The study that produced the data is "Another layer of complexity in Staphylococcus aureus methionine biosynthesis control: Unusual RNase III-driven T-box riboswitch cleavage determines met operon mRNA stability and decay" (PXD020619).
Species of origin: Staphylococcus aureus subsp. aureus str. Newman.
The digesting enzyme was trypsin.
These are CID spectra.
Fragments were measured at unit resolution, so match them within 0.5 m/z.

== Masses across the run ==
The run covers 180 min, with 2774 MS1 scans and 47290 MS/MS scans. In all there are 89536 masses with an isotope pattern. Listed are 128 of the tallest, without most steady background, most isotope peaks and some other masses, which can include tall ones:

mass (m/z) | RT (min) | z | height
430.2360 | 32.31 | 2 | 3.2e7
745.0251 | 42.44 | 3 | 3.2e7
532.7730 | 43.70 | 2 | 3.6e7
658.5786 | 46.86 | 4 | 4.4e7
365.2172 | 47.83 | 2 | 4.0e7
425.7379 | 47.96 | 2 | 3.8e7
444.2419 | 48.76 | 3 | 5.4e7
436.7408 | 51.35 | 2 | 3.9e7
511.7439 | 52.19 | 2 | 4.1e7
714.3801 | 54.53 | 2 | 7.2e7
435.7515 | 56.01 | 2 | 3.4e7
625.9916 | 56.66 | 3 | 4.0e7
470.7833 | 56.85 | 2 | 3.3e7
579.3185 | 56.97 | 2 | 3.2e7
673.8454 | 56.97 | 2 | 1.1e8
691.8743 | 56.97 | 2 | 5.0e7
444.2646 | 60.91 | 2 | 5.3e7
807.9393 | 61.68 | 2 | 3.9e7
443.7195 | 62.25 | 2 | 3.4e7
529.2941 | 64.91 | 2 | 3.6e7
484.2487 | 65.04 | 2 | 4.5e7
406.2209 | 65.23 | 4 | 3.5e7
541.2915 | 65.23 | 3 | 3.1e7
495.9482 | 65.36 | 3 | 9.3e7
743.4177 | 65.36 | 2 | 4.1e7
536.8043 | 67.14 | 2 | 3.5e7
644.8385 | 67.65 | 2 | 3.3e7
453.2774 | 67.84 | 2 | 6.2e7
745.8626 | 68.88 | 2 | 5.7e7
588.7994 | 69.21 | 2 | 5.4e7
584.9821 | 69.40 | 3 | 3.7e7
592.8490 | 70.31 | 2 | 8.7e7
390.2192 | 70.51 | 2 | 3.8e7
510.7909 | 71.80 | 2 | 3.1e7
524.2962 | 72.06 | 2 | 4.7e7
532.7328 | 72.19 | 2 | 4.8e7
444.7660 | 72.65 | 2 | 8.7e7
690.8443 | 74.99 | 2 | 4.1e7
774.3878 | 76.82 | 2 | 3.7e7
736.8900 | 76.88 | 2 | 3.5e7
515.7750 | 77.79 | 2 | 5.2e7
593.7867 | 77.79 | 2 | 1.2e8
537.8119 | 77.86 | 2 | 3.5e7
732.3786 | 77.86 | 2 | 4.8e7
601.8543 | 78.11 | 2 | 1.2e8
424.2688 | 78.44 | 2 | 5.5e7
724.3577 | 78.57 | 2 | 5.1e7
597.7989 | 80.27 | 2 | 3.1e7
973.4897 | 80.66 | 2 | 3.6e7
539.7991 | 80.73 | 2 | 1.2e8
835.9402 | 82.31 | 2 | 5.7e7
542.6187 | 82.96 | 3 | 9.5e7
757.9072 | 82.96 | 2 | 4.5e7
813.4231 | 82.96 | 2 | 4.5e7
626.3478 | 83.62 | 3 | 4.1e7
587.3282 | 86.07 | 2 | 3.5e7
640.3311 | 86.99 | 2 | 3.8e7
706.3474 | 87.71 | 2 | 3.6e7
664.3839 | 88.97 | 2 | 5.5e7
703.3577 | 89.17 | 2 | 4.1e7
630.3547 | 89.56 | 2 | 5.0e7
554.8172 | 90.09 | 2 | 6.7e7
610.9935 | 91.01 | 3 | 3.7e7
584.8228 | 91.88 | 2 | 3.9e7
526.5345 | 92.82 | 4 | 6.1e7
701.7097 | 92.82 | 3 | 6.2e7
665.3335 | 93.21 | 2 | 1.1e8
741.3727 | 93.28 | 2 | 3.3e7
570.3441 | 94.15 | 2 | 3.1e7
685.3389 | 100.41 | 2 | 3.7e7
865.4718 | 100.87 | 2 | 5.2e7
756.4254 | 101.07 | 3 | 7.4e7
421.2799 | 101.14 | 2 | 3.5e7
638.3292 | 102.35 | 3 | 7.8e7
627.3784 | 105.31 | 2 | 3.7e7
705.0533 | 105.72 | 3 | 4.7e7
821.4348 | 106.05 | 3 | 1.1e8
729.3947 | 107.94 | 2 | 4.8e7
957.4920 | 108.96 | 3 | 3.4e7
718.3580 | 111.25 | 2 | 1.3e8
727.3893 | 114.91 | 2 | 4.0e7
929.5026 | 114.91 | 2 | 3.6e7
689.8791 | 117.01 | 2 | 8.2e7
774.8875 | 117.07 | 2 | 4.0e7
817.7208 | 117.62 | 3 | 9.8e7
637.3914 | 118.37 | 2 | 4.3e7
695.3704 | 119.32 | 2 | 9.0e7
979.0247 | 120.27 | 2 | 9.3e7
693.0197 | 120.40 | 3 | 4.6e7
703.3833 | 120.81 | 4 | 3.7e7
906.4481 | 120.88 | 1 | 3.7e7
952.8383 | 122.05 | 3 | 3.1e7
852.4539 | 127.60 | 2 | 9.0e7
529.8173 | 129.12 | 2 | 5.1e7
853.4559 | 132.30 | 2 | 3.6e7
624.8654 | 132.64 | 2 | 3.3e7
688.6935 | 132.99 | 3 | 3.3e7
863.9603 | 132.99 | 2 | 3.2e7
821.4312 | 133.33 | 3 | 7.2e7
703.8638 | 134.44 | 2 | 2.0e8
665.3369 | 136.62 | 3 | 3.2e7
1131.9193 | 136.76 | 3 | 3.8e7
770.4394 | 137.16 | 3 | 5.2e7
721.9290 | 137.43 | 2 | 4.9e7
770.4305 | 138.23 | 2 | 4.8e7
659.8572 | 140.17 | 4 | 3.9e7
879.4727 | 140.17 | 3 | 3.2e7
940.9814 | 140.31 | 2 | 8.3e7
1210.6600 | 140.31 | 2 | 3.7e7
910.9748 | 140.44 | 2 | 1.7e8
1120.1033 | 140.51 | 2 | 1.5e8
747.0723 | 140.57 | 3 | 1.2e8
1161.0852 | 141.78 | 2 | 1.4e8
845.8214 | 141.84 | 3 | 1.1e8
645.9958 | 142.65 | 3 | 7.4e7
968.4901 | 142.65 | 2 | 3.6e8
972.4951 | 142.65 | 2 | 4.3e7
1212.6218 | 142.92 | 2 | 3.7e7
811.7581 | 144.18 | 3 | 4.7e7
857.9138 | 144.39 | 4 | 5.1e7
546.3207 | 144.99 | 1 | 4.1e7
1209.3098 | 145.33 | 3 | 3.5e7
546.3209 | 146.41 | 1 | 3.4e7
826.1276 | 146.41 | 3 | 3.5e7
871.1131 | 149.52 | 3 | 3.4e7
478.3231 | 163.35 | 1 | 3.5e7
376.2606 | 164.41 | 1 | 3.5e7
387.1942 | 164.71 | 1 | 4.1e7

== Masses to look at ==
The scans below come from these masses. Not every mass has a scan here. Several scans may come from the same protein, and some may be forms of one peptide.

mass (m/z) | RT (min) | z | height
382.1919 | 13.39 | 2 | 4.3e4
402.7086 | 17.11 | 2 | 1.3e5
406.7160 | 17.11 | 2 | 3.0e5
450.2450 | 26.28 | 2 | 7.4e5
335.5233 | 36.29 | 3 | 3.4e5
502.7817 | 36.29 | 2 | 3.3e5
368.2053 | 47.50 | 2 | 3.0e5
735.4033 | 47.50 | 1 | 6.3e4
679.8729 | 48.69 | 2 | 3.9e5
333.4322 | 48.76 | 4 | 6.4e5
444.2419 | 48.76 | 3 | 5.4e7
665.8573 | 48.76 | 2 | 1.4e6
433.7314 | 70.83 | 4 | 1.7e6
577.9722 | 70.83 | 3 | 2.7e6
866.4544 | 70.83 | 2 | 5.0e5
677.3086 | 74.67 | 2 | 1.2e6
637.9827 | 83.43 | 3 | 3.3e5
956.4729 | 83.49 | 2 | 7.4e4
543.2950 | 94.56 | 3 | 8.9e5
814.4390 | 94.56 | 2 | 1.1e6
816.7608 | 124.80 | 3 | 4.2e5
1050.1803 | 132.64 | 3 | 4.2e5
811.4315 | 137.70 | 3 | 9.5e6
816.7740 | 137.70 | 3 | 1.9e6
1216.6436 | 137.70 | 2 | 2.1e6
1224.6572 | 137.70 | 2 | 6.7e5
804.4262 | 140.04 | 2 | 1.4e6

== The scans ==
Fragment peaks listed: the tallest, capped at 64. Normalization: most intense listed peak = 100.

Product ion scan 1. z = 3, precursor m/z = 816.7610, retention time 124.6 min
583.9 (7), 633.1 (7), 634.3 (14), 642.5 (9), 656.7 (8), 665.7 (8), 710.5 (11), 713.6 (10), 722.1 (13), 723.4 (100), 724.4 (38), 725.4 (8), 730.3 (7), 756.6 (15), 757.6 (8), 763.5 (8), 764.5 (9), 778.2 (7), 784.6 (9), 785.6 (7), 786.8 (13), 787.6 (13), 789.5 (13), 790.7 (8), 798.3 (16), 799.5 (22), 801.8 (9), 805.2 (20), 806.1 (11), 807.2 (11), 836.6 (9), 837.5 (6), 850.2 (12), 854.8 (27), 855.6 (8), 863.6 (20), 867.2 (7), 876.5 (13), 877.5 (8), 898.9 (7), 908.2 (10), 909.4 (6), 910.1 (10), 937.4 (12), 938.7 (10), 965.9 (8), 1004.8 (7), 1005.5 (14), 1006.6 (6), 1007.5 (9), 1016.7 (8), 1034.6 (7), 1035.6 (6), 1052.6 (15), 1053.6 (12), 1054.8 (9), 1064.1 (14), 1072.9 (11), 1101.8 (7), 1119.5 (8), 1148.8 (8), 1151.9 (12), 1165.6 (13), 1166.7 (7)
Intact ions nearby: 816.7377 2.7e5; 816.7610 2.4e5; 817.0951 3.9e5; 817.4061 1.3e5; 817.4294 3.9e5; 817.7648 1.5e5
Leading candidate: AKQDVIELEGTVLDTLPNAM(+15.99)FK (90%)
From: Translation initiation factor IF-1 (infA, A6QJ70)
Interpreted peaks: 642.5 b12++; 723.4 y6; 724.4 y6 isotope; 756.6 b14++; 784.6 b7; 836.6 y7; 837.5 y7 isotope; 863.6 b16++; 937.4 y8; 1004.8 b19++; 1034.6 y9-H2O; 1052.6 y9; 1053.6 y9 isotope; 1151.9 b21++; 1165.6 y10

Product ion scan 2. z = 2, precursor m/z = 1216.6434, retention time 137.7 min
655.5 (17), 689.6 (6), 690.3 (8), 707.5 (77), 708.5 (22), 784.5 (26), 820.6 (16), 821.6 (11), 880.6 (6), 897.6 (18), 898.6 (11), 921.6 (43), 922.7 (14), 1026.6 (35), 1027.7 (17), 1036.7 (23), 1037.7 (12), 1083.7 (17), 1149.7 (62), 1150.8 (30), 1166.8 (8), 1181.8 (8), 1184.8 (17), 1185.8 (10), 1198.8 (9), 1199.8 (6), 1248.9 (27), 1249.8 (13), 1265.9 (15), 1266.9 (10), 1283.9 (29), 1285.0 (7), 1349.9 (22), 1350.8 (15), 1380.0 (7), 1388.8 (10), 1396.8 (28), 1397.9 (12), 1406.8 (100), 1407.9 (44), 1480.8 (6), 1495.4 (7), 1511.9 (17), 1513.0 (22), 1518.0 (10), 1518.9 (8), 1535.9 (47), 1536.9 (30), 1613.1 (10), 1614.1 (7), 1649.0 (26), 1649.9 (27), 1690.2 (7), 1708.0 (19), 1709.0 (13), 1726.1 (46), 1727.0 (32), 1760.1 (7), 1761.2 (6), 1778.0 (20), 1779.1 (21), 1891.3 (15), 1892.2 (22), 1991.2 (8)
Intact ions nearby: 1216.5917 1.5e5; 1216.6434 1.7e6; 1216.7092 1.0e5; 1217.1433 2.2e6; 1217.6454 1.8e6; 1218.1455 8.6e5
Against scan 1, the neutral mass is about 15.99 Da lighter. Recurring here: scan 1's b7. Shifted by that mass: scan 1's y6 to 707.5, y7 to 820.6, y8 to 921.6, y9 to 1036.7, y10 to 1149.7.
Leading candidate: AKQDVIELEGTVLDTLPNAMFK (99%)
From: Translation initiation factor IF-1 (infA, A6QJ70)
Interpreted peaks: 655.5 b6; 689.6 y6-H2O; 707.5 y6; 708.5 y6 isotope; 784.5 b7; 820.6 y7; 880.6 b8-NH3; 897.6 b8; 898.6 b8 isotope; 921.6 y8; 922.7 y8 isotope; 1026.6 b9; 1027.7 b9 isotope; 1036.7 y9; 1037.7 y9 isotope; 1083.7 b10; 1149.7 y10; 1150.8 y10 isotope; 1184.8 b11; 1185.8 b11 isotope; 1248.9 y11; 1249.8 y11 isotope; 1265.9 b12-H2O; 1266.9 b12-H2O isotope; 1283.9 b12; 1285.0 b12 isotope; 1349.9 y12; 1350.8 y12 isotope; 1380.0 b13-NH3; 1388.8 y13-H2O; 1396.8 b13; 1397.9 b13 isotope; 1406.8 y13; 1407.9 y13 isotope; 1511.9 b14; 1535.9 y14; 1536.9 y14 isotope; 1649.0 y15; 1649.9 y15 isotope; 1708.0 b16-H2O; 1726.1 b16; 1727.0 b16 isotope; 1760.1 y16-H2O; 1761.2 y16-H2O isotope; 1778.0 y16; 1779.1 y16 isotope; 1991.2 b19-NH3

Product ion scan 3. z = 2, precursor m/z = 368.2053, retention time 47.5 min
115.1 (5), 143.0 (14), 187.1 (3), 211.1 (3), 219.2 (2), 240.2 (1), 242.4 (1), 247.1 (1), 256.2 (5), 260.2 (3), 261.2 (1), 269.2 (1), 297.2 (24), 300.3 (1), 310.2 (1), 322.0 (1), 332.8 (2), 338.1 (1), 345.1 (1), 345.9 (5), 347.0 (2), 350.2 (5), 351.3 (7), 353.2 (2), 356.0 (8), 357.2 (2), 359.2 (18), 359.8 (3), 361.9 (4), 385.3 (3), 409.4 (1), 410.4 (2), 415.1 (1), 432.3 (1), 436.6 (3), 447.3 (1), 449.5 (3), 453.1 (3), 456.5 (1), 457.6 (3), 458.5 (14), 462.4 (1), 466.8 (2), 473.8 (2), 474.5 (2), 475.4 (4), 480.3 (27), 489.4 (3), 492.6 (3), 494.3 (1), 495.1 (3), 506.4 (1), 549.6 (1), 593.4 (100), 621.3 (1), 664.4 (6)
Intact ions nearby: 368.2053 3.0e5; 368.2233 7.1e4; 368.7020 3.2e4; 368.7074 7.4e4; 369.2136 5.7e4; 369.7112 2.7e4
Leading candidate: AAIEFGK (98%)
From: Uncharacterized protein (NWMN_0632, A0A0H3K7D8)
Interpreted peaks: 115.1 a2; 143.0 b2; 187.1 y2-NH3; 256.2 b3; 297.2 y5++; 332.8 y6++; 351.3 y3; 359.2 precursor-H2O++; 385.3 b4; 480.3 y4; 593.4 y5; 664.4 y6

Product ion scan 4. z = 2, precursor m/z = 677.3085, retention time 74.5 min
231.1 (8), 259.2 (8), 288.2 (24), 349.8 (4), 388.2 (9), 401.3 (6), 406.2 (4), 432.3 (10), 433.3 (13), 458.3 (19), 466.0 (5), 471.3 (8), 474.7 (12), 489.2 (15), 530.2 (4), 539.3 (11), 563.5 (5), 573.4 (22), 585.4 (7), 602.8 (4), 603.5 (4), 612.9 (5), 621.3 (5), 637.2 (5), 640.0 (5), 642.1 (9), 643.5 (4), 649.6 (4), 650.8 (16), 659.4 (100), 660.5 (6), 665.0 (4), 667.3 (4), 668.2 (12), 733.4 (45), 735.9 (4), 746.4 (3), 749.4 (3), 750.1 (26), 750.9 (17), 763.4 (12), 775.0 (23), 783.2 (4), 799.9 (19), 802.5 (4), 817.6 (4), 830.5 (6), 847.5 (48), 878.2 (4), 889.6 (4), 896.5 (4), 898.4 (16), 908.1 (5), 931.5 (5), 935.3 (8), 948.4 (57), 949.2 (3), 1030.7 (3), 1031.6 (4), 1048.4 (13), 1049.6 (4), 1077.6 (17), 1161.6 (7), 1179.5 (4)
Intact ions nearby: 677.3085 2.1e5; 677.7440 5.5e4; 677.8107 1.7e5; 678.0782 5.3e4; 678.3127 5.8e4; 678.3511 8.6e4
Leading candidate: EFETNC(+57.02)DGILR (99%)
From: Uncharacterized protein (NWMN_0632, A0A0H3K7D8)
Interpreted peaks: 259.2 b2-H2O; 288.2 y2; 388.2 b3-H2O; 401.3 y3; 406.2 b3; 458.3 y4; 474.7 y8++; 489.2 b4-H2O; 539.3 y9++; 573.4 y5; 612.9 y10++; 621.3 b5; 668.2 precursor-H2O++; 733.4 y6; 763.4 b6-H2O; 830.5 y7-NH3; 847.5 y7; 931.5 y8-NH3; 935.3 b8-H2O; 948.4 y8; 1048.4 b9-H2O; 1077.6 y9; 1161.6 b10-H2O; 1179.5 b10

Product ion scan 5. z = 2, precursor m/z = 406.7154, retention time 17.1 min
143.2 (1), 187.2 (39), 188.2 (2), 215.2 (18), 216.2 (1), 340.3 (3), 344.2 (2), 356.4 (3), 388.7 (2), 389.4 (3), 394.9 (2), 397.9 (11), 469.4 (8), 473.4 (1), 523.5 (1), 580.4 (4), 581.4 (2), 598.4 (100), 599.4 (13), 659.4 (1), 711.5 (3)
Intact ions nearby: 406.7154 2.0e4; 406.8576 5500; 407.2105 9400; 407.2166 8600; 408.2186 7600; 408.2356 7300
Leading candidate: TLEEGQK(+8.01) (99%)
From: Cold shock protein CspA (cspB, A0A0H3KB01)
Interpreted peaks: 187.2 a2; 215.2 b2; 340.3 y3; 344.2 b3; 356.4 y6++; 397.9 precursor-H2O++; 469.4 y4; 473.4 b4; 580.4 y5-H2O; 598.4 y5; 599.4 y5 isotope; 711.5 y6

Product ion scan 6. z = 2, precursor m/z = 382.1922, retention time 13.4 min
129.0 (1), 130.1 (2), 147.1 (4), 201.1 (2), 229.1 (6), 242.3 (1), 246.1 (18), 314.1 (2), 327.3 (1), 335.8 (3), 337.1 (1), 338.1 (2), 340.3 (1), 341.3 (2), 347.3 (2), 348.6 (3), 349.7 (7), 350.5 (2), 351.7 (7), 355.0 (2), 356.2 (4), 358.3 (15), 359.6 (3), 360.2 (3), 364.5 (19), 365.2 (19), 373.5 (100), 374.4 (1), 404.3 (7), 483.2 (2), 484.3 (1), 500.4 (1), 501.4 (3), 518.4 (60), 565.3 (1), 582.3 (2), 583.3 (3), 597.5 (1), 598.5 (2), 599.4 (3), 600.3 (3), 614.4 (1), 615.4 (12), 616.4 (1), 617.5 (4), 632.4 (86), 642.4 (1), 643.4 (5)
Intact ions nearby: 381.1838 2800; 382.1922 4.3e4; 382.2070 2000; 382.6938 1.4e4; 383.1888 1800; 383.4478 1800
Leading candidate: MNNGTVK (99%)
From: Cold shock protein CspA (cspB, A0A0H3KB01)
Interpreted peaks: 147.1 y1; 246.1 b2 or y2; 360.2 b3; 373.5 precursor-H2O++; 404.3 y4; 518.4 y5; 599.4 b6-H2O; 600.3 b6-NH3; 615.4 y6-NH3; 616.4 y6-NH3 isotope; 617.5 b6; 632.4 y6

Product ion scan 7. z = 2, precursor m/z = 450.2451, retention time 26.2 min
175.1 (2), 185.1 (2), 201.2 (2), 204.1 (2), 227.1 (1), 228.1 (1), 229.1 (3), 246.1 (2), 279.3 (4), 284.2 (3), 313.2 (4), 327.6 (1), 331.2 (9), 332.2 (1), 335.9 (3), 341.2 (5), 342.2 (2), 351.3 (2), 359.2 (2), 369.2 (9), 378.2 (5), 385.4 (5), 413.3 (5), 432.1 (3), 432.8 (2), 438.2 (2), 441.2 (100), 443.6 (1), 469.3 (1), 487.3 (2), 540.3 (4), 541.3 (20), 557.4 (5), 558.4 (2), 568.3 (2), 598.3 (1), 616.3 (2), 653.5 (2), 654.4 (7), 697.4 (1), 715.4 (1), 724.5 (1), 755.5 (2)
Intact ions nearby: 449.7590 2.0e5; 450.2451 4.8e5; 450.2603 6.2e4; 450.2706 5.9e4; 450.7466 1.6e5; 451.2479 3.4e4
Leading candidate: SGTIQEVR(+10.01) (99%)
From: Small ribosomal subunit protein bS21 (rpsU, A6QHB8)
Interpreted peaks: 229.1 b3-NH3; 246.1 b3; 284.2 y2; 331.2 a4; 341.2 b4-H2O; 359.2 b4; 369.2 y6-H2O++; 378.2 y6++; 413.3 y3; 441.2 precursor-H2O++; 541.3 y4; 654.4 y5

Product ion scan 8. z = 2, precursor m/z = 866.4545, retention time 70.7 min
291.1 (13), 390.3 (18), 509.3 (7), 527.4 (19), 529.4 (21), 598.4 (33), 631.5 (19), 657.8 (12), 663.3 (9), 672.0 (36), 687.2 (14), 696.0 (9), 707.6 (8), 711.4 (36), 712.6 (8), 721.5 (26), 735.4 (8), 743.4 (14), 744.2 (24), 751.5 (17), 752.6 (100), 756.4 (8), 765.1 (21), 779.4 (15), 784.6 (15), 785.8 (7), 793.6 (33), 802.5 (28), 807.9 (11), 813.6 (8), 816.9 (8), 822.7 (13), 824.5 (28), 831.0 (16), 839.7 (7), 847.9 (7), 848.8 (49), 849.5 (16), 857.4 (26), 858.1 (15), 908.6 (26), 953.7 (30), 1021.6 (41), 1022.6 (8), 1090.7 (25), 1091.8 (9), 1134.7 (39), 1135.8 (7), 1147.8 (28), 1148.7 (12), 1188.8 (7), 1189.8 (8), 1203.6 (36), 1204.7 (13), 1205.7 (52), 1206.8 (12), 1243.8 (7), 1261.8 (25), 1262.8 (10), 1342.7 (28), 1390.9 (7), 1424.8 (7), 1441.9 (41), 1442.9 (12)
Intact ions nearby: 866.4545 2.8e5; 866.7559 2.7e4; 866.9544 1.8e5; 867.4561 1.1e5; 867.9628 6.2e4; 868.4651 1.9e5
Leading candidate: VELENGHEILAHVSGK (99%)
From: Translation initiation factor IF-1 (infA, A6QJ70)
Interpreted peaks: 291.1 y3; 390.3 y4; 509.3 y5-H2O; 527.4 y5; 598.4 y6; 631.5 y12++; 672.0 b12++; 696.0 y13++; 711.4 y7; 712.6 y7 isotope; 721.5 b13++; 751.5 a7; 752.6 y14++; 765.1 b14++; 779.4 b7; 793.6 b15++; 816.9 y15++; 824.5 y8; 857.4 precursor-H2O++; 908.6 b8; 953.7 y9; 1021.6 b9; 1022.6 b9 isotope; 1090.7 y10; 1091.8 y10 isotope; 1134.7 b10; 1135.8 b10 isotope; 1147.8 y11; 1148.7 y11 isotope; 1188.8 b11-NH3; 1205.7 b11; 1206.8 b11 isotope; 1243.8 y12-H2O; 1261.8 y12; 1262.8 y12 isotope; 1342.7 b12; 1390.9 y13; 1424.8 b13-NH3; 1441.9 b13; 1442.9 b13 isotope

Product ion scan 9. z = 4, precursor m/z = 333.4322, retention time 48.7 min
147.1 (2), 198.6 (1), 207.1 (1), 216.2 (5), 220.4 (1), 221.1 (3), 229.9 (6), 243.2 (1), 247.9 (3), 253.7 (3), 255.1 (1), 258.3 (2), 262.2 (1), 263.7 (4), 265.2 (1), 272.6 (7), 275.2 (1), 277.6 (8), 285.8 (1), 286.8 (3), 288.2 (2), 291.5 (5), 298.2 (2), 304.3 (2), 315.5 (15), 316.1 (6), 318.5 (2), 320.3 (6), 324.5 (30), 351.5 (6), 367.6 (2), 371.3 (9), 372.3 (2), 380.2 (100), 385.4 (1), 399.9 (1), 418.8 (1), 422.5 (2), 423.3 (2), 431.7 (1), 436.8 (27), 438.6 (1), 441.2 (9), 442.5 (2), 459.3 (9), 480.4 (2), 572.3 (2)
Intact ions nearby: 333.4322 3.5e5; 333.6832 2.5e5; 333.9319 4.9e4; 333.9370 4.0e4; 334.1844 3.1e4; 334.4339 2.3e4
Leading candidate: KNESLEDALRR (99%)
From: Small ribosomal subunit protein bS21 (rpsU, A6QHB8)
Interpreted peaks: 258.3 y4++; 286.8 b5++; 351.5 b6++; 371.3 y6-H2O++; 380.2 y6++; 436.8 y7++; 441.2 b4-H2O; 459.3 b4; 572.3 b5

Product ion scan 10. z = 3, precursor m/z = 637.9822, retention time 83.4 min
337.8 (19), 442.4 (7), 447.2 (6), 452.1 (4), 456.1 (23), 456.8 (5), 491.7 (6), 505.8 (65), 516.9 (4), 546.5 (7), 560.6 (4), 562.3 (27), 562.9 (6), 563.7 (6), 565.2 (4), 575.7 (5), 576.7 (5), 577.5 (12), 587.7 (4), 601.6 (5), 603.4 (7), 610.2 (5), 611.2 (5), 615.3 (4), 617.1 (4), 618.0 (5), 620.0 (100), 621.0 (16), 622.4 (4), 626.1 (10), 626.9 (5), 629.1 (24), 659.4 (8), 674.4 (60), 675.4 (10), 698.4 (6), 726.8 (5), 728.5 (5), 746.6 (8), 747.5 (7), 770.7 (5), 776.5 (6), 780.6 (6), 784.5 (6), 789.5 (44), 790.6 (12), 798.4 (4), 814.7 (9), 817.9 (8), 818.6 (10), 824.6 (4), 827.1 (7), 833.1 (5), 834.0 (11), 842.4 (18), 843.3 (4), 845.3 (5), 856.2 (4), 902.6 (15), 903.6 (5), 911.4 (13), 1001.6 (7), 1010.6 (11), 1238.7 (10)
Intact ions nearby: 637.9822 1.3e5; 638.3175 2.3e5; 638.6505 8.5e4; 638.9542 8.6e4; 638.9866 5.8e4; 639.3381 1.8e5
Leading candidate: HGHSYDTIVIDPPSFAR (99%)
From: Uncharacterized protein (NWMN_0947, A0A0H3K7Y9)
Interpreted peaks: 337.8 y6++ or b9+++; 456.1 b8++; 505.8 b9++; 562.3 b10++; 577.5 y5; 620.0 b11++; 659.4 b12-H2O++; 674.4 y6; 675.4 y6 isotope; 789.5 y7; 790.6 y7 isotope; 798.4 b7; 834.0 b15++; 902.6 y8; 903.6 y8 isotope; 911.4 b8; 1001.6 y9; 1010.6 b9; 1238.7 b11

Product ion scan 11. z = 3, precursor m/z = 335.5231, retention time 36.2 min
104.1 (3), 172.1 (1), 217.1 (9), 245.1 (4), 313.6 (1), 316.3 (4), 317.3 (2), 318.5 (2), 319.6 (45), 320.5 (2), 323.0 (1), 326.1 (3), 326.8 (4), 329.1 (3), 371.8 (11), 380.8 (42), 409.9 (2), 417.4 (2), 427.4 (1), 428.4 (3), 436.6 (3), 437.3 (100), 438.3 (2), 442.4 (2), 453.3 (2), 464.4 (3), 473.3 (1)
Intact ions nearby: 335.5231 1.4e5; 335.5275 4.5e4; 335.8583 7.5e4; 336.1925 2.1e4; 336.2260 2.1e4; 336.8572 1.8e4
Leading candidate: MLETLNRK (98%)
From: Aspartate-semialdehyde dehydrogenase (asd, A0A0H3KGC8)
Interpreted peaks: 217.1 a2; 245.1 b2; 316.3 y5++; 371.8 y6-H2O++; 380.8 y6++; 417.4 y3; 437.3 y7++

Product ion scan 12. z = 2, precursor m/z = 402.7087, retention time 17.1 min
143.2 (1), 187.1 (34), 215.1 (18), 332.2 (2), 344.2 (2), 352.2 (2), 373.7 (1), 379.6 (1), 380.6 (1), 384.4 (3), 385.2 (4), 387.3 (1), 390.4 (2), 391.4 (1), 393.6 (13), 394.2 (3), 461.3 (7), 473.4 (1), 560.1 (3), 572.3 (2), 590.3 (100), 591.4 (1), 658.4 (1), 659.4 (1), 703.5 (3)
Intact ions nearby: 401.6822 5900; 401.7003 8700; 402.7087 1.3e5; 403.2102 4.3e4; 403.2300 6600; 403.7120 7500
Against scan 5, the neutral mass is about 8.01 Da lighter. Recurring here: that scan's b2 and b3. Shifted by that mass: scan 5's y3 to 332.2, y4 to 461.3, y5 to 590.3, y6 to 703.5.
Leading candidate: TLEEGQK (99%)
From: Cold shock protein CspA (cspB, A0A0H3KB01)
Interpreted peaks: 187.1 a2; 215.1 b2; 332.2 y3; 344.2 b3; 393.6 precursor-H2O++; 461.3 y4; 572.3 y5-H2O; 590.3 y5; 591.4 y5 isotope; 703.5 y6

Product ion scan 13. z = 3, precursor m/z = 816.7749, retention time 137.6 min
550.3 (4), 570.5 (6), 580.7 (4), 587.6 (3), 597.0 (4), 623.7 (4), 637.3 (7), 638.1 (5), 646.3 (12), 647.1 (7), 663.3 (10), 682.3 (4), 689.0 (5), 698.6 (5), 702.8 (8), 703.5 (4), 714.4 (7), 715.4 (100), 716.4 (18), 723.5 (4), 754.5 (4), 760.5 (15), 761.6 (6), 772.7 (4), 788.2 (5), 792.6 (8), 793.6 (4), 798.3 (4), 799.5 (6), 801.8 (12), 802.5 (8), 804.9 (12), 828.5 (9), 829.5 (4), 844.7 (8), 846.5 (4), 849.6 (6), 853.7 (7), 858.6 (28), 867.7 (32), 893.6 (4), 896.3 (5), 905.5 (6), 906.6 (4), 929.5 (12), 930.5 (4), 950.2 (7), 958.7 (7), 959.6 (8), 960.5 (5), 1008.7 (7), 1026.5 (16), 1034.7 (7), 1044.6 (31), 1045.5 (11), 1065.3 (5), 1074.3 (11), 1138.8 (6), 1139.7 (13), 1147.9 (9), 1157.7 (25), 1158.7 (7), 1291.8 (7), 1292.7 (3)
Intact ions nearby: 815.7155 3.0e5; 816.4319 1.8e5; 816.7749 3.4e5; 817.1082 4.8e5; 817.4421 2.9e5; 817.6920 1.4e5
Leading candidate: AK(+8.01)QDVIELEGTVLDTLPNAMFK(+8.01) (99%)
From: Translation initiation factor IF-1 (infA, A6QJ70)
Interpreted peaks: 550.3 b5; 597.0 b11++; 646.3 b12++ or b6-NH3; 663.3 b6; 702.8 b13++; 715.4 y6; 716.4 y6 isotope; 760.5 b14++; 792.6 b7; 793.6 b7 isotope; 828.5 y7; 829.5 y7 isotope; 858.6 b16-H2O++; 867.7 b16++; 893.6 y16++; 905.5 b8; 906.6 b8 isotope; 929.5 y8; 930.5 y8 isotope; 1008.7 b19++; 1026.5 y9-H2O; 1034.7 b9; 1044.6 y9; 1045.5 y9 isotope; 1074.3 b20++; 1139.7 y10-H2O; 1147.9 b21++; 1157.7 y10; 1158.7 y10 isotope; 1291.8 b12; 1292.7 b12 isotope

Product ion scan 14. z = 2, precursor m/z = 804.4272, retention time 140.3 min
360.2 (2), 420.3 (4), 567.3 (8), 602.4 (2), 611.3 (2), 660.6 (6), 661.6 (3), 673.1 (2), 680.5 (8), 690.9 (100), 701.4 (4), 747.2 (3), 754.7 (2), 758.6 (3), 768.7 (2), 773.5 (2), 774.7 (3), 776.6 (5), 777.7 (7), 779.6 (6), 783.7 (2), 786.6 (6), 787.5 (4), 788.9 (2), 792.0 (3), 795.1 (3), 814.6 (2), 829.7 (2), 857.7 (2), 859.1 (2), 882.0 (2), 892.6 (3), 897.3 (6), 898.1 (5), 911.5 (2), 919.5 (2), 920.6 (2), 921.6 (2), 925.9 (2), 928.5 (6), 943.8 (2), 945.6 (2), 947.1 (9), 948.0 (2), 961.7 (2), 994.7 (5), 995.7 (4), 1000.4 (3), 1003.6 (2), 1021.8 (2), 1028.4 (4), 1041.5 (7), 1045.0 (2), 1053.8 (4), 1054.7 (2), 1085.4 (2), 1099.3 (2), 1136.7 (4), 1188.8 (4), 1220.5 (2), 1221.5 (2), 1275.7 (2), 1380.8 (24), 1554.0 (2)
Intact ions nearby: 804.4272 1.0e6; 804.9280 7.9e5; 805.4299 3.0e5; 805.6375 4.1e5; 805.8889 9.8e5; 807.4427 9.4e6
Leading candidate: NIPFDELVLFSSAR (99%)
From: Aspartate-semialdehyde dehydrogenase (asd, A0A0H3KGC8)
Interpreted peaks: 420.3 y4; 567.3 y5; 680.5 y6; 690.9 y12++; 779.6 y7; 892.6 y8; 928.5 b8; 1003.6 y9-H2O; 1021.8 y9; 1041.5 b9; 1136.7 y10; 1188.8 b10; 1275.7 b11; 1380.8 y12

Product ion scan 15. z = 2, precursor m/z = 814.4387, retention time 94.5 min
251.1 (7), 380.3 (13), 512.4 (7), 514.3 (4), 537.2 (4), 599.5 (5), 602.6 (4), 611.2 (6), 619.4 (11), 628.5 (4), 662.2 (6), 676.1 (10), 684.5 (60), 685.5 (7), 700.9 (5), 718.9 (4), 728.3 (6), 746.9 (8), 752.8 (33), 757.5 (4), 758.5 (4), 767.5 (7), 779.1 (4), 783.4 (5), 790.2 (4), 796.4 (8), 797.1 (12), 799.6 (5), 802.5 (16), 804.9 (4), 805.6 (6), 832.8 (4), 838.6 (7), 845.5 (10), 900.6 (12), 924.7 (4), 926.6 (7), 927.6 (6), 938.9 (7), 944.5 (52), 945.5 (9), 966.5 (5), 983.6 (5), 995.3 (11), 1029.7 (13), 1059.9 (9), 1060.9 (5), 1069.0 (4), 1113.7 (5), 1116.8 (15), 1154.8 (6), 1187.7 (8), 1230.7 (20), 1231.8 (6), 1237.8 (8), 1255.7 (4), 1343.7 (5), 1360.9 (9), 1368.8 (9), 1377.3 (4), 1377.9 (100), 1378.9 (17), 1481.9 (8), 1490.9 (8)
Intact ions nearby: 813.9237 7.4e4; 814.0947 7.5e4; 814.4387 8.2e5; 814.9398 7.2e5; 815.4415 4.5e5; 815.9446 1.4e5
Leading candidate: HIFNSETDPITLIK (99%)
From: Uncharacterized protein (NWMN_0632, A0A0H3K7D8)
Interpreted peaks: 251.1 b2; 380.3 b3-H2O; 512.4 b4; 599.5 b5; 619.4 b11-H2O++; 676.1 b12-H2O++; 684.5 y6; 685.5 y6 isotope; 728.3 b6; 799.6 y7; 805.6 precursor-H2O++; 900.6 y8; 926.6 b8-H2O; 944.5 b8; 945.5 b8 isotope; 1029.7 y9; 1116.8 y10; 1154.8 b10; 1230.7 y11; 1231.8 y11 isotope; 1237.8 b11-H2O; 1255.7 b11; 1360.9 y12-NH3; 1368.8 b12; 1377.9 y12; 1378.9 y12 isotope; 1481.9 b13; 1490.9 y13

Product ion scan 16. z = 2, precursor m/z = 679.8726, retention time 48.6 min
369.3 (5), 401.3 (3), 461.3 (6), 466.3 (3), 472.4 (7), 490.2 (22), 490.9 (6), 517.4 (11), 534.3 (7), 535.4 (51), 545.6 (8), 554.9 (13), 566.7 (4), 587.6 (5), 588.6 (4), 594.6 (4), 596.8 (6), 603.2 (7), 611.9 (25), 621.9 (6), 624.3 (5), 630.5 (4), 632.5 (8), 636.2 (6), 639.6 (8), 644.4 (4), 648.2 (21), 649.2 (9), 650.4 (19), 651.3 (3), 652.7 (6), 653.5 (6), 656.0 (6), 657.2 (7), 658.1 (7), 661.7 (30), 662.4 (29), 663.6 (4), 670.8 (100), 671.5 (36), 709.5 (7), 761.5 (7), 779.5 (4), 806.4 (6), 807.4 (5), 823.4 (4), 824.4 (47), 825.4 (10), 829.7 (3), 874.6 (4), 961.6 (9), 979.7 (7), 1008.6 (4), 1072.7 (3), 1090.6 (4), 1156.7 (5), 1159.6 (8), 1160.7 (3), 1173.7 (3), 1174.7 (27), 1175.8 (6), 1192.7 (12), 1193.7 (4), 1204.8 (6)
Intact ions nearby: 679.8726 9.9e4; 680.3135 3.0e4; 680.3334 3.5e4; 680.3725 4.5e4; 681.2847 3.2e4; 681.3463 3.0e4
Leading candidate: K(+8.01)NESLEDALR(+10.01)R(+10.01) (99%)
From: Small ribosomal subunit protein bS21 (rpsU, A6QHB8)
Interpreted peaks: 490.2 y8++; 517.4 y4-H2O; 535.4 y4; 554.9 y9++; 611.9 y10++; 632.5 y5-H2O; 650.4 y5; 651.3 y5 isotope; 670.8 precursor-H2O++; 709.5 b6; 761.5 y6-H2O; 779.5 y6; 806.4 b7-H2O; 824.4 b7; 825.4 b7 isotope; 961.6 y8-H2O; 979.7 y8; 1008.6 b9; 1090.6 y9-H2O; 1156.7 b10-H2O; 1174.7 b10; 1175.8 b10 isotope

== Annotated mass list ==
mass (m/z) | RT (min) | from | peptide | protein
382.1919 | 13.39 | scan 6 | MNNGTVK | cspB
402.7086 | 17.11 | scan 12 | TLEEGQK | cspB
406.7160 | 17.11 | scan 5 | TLEEGQK(+8.01) | cspB
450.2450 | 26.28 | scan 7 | SGTIQEVR(+10.01) | rpsU
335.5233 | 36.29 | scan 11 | MLETLNRK | asd
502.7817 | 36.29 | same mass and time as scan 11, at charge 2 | MLETLNRK | asd
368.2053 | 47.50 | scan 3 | AAIEFGK | Uncharacterized protein (A0A0H3K7D8)
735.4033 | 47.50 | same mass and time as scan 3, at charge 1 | AAIEFGK | Uncharacterized protein (A0A0H3K7D8)
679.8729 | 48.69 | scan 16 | K(+8.01)NESLEDALR(+10.01)R(+10.01) | rpsU
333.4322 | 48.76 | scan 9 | KNESLEDALRR | rpsU
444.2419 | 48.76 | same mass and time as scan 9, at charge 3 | KNESLEDALRR | rpsU
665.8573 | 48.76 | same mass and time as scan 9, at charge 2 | KNESLEDALRR | rpsU
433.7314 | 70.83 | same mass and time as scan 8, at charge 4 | VELENGHEILAHVSGK | infA
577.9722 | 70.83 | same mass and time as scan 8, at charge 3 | VELENGHEILAHVSGK | infA
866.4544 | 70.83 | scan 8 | VELENGHEILAHVSGK | infA
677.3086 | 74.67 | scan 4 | EFETNC(+57.02)DGILR | Uncharacterized protein (A0A0H3K7D8)
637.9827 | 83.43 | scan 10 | HGHSYDTIVIDPPSFAR | Uncharacterized protein (A0A0H3K7Y9)
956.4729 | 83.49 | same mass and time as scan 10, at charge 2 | HGHSYDTIVIDPPSFAR | Uncharacterized protein (A0A0H3K7Y9)
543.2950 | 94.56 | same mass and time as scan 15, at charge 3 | HIFNSETDPITLIK | Uncharacterized protein (A0A0H3K7D8)
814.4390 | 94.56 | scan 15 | HIFNSETDPITLIK | Uncharacterized protein (A0A0H3K7D8)
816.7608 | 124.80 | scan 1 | AKQDVIELEGTVLDTLPNAM(+15.99)FK | infA
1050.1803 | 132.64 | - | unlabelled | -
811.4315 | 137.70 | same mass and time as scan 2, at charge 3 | AKQDVIELEGTVLDTLPNAMFK | infA
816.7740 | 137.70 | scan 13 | AK(+8.01)QDVIELEGTVLDTLPNAMFK(+8.01) | infA
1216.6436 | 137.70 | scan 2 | AKQDVIELEGTVLDTLPNAMFK | infA
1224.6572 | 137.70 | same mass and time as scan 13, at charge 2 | AK(+8.01)QDVIELEGTVLDTLPNAMFK(+8.01) | infA
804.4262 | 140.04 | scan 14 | NIPFDELVLFSSAR | asd

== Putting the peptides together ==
- Scans 1, 2, 8 and 13: 2 peptides of Translation initiation factor IF-1 (infA, A6QJ70). These scans cover residues 2-39 of its 72 residues.
- Scans 3, 4 and 15: 3 peptides of Uncharacterized protein (NWMN_0632, A0A0H3K7D8). These scans cover residues 23-29, 147-157 and 162-175 of its 205 residues.
- Scans 5, 6 and 12: 2 peptides of Cold shock protein CspA (cspB, A0A0H3KB01). These scans cover residues 1-7 and 40-46 of its 66 residues.
- Scans 7, 9 and 16: 2 peptides of Small ribosomal subunit protein bS21 (rpsU, A6QHB8). These scans cover residues 8-18 and 26-33 of its 58 residues.
- Scans 11 and 14: 2 peptides of Aspartate-semialdehyde dehydrogenase (asd, A0A0H3KGC8). These scans cover residues 17-38 of its 329 residues.